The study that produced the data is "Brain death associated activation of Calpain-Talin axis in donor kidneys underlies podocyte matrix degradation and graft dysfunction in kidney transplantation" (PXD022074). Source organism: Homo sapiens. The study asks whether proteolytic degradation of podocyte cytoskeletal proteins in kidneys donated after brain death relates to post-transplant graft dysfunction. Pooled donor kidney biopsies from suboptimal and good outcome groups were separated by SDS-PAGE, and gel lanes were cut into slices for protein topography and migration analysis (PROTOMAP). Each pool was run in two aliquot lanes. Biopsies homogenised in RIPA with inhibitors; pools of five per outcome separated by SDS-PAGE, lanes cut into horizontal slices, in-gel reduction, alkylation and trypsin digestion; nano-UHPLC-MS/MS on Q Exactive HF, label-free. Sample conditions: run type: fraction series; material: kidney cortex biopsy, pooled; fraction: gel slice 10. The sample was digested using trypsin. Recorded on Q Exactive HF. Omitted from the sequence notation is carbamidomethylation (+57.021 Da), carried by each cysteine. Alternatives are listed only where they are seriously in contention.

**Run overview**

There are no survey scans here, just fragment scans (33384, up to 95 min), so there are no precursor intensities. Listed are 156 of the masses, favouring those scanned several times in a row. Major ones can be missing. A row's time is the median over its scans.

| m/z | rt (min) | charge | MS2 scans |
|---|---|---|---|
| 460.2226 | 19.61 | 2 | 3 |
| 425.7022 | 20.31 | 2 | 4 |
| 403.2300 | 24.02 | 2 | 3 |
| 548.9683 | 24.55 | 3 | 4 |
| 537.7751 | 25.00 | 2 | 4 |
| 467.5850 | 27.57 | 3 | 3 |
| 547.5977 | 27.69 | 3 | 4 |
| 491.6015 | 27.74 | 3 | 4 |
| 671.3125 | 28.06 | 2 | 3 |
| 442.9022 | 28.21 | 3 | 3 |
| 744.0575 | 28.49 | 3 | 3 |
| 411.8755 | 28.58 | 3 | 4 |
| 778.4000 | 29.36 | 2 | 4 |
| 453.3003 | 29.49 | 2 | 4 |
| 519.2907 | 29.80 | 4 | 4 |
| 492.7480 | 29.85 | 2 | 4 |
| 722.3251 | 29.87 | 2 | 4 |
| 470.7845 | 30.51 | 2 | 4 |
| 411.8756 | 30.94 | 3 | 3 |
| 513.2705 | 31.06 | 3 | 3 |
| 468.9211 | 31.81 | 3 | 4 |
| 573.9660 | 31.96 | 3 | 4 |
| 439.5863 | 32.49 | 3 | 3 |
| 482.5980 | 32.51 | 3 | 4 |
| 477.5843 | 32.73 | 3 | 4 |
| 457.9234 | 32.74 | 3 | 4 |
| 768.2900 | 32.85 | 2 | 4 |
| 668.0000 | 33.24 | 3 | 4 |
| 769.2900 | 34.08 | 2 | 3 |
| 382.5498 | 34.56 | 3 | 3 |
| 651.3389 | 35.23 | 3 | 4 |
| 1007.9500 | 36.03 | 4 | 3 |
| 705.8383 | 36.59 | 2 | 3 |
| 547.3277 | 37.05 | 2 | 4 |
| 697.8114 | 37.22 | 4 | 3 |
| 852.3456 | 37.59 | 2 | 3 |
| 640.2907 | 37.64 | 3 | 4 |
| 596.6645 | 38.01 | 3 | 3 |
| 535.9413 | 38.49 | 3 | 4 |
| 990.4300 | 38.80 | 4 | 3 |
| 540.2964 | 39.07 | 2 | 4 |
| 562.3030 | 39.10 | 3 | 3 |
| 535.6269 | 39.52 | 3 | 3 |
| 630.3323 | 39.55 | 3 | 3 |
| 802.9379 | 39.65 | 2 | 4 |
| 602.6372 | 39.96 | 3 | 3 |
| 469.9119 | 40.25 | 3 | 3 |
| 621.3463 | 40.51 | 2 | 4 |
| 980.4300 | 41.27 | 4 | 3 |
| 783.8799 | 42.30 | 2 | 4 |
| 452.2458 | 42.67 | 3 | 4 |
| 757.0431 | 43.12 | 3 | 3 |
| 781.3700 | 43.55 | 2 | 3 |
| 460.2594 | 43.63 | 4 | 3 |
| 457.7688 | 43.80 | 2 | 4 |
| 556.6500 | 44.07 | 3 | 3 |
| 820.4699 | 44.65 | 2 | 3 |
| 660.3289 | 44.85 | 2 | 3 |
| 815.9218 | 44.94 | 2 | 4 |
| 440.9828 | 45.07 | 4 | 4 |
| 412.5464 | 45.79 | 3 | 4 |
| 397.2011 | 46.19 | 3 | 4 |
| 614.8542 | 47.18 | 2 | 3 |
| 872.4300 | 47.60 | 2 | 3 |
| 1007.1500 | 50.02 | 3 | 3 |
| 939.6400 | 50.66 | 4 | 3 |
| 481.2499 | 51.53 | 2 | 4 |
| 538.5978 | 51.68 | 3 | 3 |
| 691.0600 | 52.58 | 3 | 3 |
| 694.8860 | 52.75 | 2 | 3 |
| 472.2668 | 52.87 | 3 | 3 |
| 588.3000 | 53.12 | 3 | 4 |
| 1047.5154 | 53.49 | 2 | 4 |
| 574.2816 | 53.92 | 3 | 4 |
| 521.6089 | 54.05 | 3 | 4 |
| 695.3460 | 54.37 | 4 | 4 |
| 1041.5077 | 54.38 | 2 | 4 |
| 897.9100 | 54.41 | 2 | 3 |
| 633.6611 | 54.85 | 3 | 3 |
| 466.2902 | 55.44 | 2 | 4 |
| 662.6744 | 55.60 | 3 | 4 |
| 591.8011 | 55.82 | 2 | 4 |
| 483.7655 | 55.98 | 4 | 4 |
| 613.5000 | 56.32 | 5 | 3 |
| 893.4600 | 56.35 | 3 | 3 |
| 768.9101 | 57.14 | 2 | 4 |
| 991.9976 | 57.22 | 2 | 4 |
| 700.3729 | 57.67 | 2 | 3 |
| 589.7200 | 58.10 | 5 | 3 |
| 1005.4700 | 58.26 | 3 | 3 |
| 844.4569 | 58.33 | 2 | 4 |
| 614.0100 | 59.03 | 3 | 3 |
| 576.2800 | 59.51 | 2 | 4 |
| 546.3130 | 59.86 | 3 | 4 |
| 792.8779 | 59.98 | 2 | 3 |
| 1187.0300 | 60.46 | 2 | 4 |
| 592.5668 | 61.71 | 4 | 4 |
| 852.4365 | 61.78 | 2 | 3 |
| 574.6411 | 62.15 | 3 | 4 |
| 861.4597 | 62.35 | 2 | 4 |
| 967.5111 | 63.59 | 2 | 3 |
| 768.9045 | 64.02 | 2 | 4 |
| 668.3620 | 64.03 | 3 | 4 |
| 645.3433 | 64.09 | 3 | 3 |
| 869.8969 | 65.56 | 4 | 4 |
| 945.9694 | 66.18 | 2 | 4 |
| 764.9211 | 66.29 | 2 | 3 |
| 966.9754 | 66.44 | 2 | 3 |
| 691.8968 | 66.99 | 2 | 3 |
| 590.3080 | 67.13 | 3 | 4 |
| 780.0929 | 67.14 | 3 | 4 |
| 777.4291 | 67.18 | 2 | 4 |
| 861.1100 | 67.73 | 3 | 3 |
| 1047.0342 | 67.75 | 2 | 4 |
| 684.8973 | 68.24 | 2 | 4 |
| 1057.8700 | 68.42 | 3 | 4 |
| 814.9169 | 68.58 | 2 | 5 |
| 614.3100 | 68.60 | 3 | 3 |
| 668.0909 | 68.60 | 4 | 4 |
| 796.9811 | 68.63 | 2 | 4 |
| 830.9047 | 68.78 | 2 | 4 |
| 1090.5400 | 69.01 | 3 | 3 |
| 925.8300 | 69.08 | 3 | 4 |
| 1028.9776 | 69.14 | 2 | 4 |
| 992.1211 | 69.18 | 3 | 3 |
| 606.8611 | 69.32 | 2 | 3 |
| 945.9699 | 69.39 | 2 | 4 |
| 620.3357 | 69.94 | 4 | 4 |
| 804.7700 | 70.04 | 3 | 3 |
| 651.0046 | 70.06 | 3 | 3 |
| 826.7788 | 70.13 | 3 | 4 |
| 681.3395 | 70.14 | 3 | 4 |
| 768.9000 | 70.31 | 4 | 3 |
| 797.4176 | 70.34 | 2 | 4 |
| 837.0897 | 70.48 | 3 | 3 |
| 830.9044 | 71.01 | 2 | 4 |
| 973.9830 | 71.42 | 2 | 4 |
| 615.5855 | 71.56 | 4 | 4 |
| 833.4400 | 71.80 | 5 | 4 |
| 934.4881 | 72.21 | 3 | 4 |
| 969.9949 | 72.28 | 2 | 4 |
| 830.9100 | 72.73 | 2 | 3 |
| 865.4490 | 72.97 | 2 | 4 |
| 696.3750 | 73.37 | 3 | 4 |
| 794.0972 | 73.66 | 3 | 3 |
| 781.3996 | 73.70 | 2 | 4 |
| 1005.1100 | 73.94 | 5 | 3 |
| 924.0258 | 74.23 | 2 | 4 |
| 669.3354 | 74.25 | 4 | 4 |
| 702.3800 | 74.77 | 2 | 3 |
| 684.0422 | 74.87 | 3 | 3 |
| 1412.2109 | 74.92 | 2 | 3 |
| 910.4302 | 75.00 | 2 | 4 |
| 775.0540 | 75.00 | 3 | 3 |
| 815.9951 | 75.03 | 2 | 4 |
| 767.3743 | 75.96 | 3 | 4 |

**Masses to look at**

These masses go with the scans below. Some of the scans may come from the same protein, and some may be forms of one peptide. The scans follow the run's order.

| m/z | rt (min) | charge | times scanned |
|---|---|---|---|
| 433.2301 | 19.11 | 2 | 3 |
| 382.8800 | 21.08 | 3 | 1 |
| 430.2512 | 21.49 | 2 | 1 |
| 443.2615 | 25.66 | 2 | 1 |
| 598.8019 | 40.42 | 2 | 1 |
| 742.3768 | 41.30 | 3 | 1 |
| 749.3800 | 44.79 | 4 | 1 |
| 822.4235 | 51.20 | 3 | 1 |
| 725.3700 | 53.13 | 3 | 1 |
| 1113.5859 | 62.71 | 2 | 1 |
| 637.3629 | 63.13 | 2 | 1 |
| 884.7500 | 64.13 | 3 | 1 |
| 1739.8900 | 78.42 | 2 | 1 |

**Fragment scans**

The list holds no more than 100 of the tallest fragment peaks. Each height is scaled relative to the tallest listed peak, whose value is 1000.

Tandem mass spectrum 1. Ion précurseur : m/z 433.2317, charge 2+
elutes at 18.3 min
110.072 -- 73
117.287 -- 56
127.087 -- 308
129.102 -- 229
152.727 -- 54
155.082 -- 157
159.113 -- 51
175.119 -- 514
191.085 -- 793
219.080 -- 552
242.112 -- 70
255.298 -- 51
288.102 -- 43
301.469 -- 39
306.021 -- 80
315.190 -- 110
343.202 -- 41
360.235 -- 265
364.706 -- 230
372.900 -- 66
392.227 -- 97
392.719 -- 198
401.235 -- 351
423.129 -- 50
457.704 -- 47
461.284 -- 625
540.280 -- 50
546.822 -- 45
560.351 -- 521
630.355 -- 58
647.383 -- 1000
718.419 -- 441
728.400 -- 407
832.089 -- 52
Proposed sequence: M(ox)ASVTGKR 99%
Fragment ions:
155.082 → b2-CH4SO
175.119 → y1
191.085 → a2
219.080 → b2
242.112 → b3-CH4SO
288.102 → b3-H2O
315.190 → y6-H2O++
360.235 → y3
401.235 → precursor-CH4SO++
461.284 → y4
560.351 → y5
630.355 → y6-NH3
647.383 → y6
718.419 → y7

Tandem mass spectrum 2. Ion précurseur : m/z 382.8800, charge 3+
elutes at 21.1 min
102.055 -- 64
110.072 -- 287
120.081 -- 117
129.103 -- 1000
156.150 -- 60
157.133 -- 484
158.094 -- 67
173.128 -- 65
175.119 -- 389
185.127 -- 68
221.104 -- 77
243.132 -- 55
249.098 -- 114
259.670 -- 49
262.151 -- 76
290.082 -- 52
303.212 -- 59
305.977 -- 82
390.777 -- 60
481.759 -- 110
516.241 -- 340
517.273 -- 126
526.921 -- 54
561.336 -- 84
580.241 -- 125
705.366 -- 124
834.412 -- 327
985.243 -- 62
Proposed sequence: IAKECIEKR 99%
Fragment ions:
102.055 → Imm-E
157.133 → a2
158.094 → y1-NH3
175.119 → y1
185.127 → b2
303.212 → y2
481.759 → y7++
517.273 → y8++
705.366 → y5
834.412 → y6

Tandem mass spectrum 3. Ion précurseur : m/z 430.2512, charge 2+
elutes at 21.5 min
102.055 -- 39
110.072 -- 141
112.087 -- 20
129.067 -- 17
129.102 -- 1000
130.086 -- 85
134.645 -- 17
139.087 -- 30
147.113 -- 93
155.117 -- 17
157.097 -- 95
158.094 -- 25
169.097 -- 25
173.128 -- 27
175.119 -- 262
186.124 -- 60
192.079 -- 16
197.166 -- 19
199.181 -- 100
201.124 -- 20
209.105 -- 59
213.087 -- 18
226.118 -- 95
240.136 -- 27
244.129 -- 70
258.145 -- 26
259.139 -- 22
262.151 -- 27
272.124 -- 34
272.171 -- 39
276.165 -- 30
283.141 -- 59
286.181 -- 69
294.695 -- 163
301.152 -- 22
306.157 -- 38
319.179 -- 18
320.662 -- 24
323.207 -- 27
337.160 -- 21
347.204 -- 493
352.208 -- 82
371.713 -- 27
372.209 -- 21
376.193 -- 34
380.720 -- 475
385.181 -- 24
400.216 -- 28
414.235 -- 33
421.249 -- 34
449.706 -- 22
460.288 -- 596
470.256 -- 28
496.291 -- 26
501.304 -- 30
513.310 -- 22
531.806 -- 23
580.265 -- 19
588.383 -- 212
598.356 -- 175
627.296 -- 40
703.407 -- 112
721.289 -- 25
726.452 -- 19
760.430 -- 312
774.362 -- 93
Proposed sequence: VGDKIATR 90%
Fragment ions:
112.087 → Imm-R-NH3
129.102 → a2
139.087 → b2-H2O
157.097 → b2
158.094 → y1-NH3
175.119 → y1
244.129 → a3
259.139 → y2-NH3
272.124 → b3
276.165 → y2
286.181 → y5-NH3++
294.695 → y5++
301.152 → GDK internal
347.204 → y3
352.208 → y6++
371.713 → y7-H2O++
372.209 → y7-NH3++
380.720 → y7++
400.216 → b4
414.235 → GDKI internal
421.249 → precursor-H2O++
460.288 → y4
588.383 → y5
703.407 → y6
760.430 → y7

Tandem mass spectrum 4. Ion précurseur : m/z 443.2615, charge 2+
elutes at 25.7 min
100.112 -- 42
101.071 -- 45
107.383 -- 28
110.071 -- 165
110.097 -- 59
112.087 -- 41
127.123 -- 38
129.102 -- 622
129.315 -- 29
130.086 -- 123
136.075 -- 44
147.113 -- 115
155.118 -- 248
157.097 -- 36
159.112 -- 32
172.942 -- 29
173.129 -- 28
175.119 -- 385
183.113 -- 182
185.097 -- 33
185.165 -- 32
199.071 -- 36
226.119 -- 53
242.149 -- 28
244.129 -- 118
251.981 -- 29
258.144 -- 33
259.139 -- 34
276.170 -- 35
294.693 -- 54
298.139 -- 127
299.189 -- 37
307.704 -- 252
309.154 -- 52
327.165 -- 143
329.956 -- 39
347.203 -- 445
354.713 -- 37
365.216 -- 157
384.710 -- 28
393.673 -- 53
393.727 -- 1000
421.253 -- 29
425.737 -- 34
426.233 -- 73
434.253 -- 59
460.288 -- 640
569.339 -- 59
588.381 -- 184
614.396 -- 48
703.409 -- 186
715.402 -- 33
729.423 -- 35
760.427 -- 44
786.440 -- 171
Proposed sequence: unknown

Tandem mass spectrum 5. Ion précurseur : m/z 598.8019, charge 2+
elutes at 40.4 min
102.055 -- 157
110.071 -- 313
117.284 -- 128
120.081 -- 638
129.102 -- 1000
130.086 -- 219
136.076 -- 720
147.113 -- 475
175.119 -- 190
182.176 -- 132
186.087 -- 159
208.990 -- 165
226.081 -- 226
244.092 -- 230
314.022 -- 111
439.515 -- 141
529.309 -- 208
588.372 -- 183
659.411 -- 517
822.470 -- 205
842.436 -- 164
Proposed sequence: ENMYAVQTLK 95%
Fragment ions:
102.055 → a1
129.102 → y1-H2O
130.086 → y1-NH3
136.076 → Imm-Y
147.113 → y1
226.081 → b2-H2O
244.092 → b2
588.372 → y5
659.411 → y6
822.470 → y7

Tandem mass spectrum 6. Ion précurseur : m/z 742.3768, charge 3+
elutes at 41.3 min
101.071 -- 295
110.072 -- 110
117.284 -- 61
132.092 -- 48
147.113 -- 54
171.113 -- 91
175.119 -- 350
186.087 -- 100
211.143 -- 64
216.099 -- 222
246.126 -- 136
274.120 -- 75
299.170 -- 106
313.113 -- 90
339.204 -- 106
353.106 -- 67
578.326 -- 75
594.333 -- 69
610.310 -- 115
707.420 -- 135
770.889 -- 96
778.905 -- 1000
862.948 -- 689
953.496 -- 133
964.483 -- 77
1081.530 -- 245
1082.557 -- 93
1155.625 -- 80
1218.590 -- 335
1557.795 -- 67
Proposed sequence: LGQSDPAPLQHQMDIYQKR 99%
Fragment ions:
101.071 → Imm-Q
110.072 → Imm-H
171.113 → b2
175.119 → y1
186.087 → GQ internal
211.143 → PL internal
216.099 → QS internal
299.170 → b3
339.204 → PLQ internal
594.333 → y4
707.420 → y5
778.905 → y12++
862.948 → y14++
953.496 → y7
1081.530 → y8
1218.590 → y9

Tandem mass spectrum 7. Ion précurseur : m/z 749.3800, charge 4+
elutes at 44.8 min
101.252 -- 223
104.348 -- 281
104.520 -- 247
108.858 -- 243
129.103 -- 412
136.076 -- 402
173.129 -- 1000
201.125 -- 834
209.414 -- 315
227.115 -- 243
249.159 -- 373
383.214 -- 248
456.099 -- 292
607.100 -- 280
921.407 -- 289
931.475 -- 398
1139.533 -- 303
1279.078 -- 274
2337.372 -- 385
Proposed sequence: none found

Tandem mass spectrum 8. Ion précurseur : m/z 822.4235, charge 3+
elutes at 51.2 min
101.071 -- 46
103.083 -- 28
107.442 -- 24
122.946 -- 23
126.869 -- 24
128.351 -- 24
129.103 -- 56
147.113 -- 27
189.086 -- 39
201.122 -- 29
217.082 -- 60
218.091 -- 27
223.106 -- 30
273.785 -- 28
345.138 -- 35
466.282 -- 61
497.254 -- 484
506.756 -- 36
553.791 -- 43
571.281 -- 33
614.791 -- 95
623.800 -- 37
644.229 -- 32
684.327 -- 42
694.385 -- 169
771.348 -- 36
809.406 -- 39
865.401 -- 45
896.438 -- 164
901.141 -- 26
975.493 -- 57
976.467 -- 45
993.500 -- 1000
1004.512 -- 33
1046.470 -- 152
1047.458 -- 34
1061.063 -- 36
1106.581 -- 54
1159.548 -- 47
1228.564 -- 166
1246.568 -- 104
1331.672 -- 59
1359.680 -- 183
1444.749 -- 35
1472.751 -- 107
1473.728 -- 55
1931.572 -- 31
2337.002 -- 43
Proposed sequence: SEQLTDRSEISLLPSDIDRYK 99%
Fragment ions:
101.071 → Imm-Q
129.103 → y1-H2O
147.113 → y1
189.086 → a2
201.122 → IS internal
217.082 → b2
345.138 → b3
466.282 → y3
497.254 → y8++
553.791 → y9++
571.281 → b10-H2O++
614.791 → b11-H2O++
623.800 → b11++
684.327 → PSDIDR internal
694.385 → y5
809.406 → y6
896.438 → y7
975.493 → y8-H2O
976.467 → y8-NH3
993.500 → y8
1004.512 → y17++
1046.470 → b9
1061.063 → y18++
1106.581 → y9
1159.548 → b10
1228.564 → b11-H2O
1246.568 → b11
1331.672 → a12
1359.680 → b12
1444.749 → a13
1472.751 → b13

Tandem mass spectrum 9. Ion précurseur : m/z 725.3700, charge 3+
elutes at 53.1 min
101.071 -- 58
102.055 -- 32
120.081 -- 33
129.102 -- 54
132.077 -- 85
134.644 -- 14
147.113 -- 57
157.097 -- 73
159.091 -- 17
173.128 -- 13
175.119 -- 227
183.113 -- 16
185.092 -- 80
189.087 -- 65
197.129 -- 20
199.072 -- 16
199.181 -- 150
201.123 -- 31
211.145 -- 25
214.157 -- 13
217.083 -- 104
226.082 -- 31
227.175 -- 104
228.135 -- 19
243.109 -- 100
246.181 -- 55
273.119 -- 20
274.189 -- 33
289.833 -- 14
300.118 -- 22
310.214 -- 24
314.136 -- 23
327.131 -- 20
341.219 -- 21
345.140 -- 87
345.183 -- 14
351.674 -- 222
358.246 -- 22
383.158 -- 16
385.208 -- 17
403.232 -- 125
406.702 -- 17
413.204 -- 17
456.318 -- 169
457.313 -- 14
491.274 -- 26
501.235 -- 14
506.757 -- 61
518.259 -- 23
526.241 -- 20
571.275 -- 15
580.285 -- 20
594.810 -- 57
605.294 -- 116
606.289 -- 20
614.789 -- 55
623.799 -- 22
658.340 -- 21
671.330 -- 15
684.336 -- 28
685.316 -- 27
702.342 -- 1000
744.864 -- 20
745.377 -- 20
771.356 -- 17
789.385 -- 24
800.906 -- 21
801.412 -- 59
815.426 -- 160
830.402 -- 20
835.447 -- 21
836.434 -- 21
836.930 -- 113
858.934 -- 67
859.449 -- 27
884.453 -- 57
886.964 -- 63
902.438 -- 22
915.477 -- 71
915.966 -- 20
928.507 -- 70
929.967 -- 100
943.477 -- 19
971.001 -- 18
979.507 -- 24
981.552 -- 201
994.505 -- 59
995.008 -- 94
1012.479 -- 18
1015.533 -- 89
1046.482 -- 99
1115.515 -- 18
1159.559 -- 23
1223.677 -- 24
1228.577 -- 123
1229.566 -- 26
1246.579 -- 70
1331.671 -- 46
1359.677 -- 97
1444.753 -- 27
Against scan 8, the neutral mass is about 291.16 Da lighter. The peaks in common include scan 8's b2, b3, b9, b10, b11, b11++ and b12. Moved by the same mass, divided by the ion's charge: scan 8's y3 to 175.119 (y1 here), y5 to 403.232 (y3 here), y8 to 702.342 (y6 here), y8++ to 351.674 (y6++ here), y9 to 815.426 (y7 here).
Proposed sequence: SEQLTDRSEISLLPSDIDR 99%
Fragment ions:
101.071 → Imm-Q
102.055 → Imm-E
157.097 → PS-CO internal
173.128 → IS-CO internal
175.119 → y1
183.113 → IS-H2O internal
185.092 → PS internal
189.087 → a2
199.072 → b2-H2O
199.181 → LL-CO internal
201.123 → IS internal
211.145 → LP internal
217.083 → b2
227.175 → LL internal
273.119 → y2-NH3
300.118 → PSD internal
327.131 → b3-H2O
345.140 → b3
351.674 → y6++
403.232 → y3
406.702 → b7-H2O++
413.204 → LPSD internal
501.235 → y4-NH3
518.259 → y4
571.275 → b10-H2O++
580.285 → b10++
605.294 → y5
614.789 → b11-H2O++
623.799 → b11++
671.330 → b12-H2O++
684.336 → y6-H2O
685.316 → y6-NH3
702.342 → y6
815.426 → y7
830.402 → b7
858.934 → y15++
915.477 → y16++
928.507 → y8
971.001 → y17-NH3++
979.507 → y17++
1015.533 → y9
1046.482 → b9
1159.559 → b10
1228.577 → b11-H2O
1229.566 → b11-NH3
1246.579 → b11
1359.677 → b12

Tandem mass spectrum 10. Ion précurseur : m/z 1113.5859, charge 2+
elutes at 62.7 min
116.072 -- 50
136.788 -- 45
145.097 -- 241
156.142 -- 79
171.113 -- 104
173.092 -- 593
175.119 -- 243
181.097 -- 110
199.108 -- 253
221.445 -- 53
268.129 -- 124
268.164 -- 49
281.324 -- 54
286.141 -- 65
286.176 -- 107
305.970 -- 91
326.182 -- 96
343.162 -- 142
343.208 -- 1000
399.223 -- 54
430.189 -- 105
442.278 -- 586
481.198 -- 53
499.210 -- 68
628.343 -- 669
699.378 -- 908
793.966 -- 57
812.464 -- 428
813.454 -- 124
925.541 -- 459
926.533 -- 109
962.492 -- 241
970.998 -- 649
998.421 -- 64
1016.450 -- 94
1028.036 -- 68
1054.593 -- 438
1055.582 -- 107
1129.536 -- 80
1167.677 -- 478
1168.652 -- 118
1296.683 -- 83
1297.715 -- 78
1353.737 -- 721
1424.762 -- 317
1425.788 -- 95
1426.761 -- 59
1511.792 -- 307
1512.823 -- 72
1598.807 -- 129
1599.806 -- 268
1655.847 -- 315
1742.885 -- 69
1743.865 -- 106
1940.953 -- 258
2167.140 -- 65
Proposed sequence: TALPTSGSSAGELELLAGEVPAR 99%
Fragment ions:
145.097 → a2
171.113 → PT-CO internal
173.092 → b2
175.119 → y1
181.097 → PT-H2O internal
199.108 → PT internal
268.129 → PTS-H2O internal
268.164 → b3-H2O
286.141 → PTS internal
286.176 → b3
326.182 → y3-NH3
343.162 → PTSG internal
343.208 → y3
399.223 → LPTS internal
442.278 → y4
628.343 → y6
699.378 → y7
812.464 → y8
925.541 → y9
962.492 → y20-NH3++
970.998 → y20++
1054.593 → y10
1167.677 → y11
1353.737 → y13
1424.762 → y14
1511.792 → y15
1598.807 → b17
1655.847 → b18
1742.885 → y18

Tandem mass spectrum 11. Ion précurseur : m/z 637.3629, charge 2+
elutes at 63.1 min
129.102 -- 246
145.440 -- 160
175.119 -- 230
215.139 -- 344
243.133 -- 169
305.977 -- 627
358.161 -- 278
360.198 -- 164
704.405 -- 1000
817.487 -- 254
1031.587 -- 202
Proposed sequence: LEDVLPLAFTR 99%
Fragment ions:
175.119 → y1
215.139 → a2
243.133 → b2
358.161 → b3
704.405 → y6
817.487 → y7
1031.587 → y9

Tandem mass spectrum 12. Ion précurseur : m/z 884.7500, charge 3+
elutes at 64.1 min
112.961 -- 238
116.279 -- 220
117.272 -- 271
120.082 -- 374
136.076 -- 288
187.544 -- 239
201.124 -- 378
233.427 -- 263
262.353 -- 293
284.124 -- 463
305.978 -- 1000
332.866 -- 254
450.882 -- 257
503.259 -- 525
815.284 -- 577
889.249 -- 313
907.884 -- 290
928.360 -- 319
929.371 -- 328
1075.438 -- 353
Proposed sequence: unidentified

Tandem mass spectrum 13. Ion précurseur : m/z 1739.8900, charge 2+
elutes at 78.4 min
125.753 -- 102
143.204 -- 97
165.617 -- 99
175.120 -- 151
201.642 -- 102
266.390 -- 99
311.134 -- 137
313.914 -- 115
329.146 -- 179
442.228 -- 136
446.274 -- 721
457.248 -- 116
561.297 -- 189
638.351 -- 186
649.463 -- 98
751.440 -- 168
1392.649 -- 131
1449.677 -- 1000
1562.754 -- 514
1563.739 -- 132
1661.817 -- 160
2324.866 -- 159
Proposed sequence: EAQLLTLQNTSEFDILVIGGGATGSGCALDAVTR isolated at M+1 80% or EAQLLTLQN(deam)TSEFDILVIGGGATGSGCALDAVTR 5%
The 1 Da shift has two readings: isotope or deamidation.
Fragment ions, taking the likeliest candidate:
175.120 → y1
311.134 → b3-H2O
329.146 → b3
442.228 → b4
446.274 → y4
561.297 → y5
638.351 → b6-H2O
751.440 → b7-H2O
1392.649 → y15
1449.677 → y16
1562.754 → y17
1661.817 → y18

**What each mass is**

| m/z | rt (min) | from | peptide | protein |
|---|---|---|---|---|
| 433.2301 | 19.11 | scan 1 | M(ox)ASVTGKR | GPD2 |
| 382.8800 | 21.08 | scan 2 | IAKECIEKR | PXK |
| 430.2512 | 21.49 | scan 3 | VGDKIATR | TKT (or a close relative) |
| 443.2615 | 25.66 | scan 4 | unknown | - |
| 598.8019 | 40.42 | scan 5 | ENMYAVQTLK | EPN1 |
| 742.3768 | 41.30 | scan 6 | LGQSDPAPLQHQMDIYQKR | TKT |
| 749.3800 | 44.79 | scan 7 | unknown | - |
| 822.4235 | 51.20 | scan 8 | SEQLTDRSEISLLPSDIDRYK | GPD2 |
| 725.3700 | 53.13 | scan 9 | SEQLTDRSEISLLPSDIDR | GPD2 |
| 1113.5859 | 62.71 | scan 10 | TALPTSGSSAGELELLAGEVPAR | EPN1 |
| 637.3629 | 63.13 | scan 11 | LEDVLPLAFTR | HP1BP3 |
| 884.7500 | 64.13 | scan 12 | unknown | - |
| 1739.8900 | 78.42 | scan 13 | EAQLLTLQNTSEFDILVIGGGATGSGCALDAVTR isolated at M+1 (uncertain) | GPD2 |

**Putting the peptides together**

- Scans 1, 8, 9 and 13: 4 peptides of Glycerol-3-phosphate dehydrogenase, mitochondrial (GPD2, P43304). These scans cover residues 58-91, 511-518 and 609-629 of its 727 residues.
- Scans 3 and 6: 2 peptides of Transketolase (TKT, P29401). These scans cover residues 187-205 and 311-318 of its 623 residues. 1 of the peptides could also come from a close relative.
- Scans 5 and 10: 2 peptides of Epsin-1 (EPN1, Q9Y6I3). These scans cover residues 98-107 and 412-434 of its 576 residues.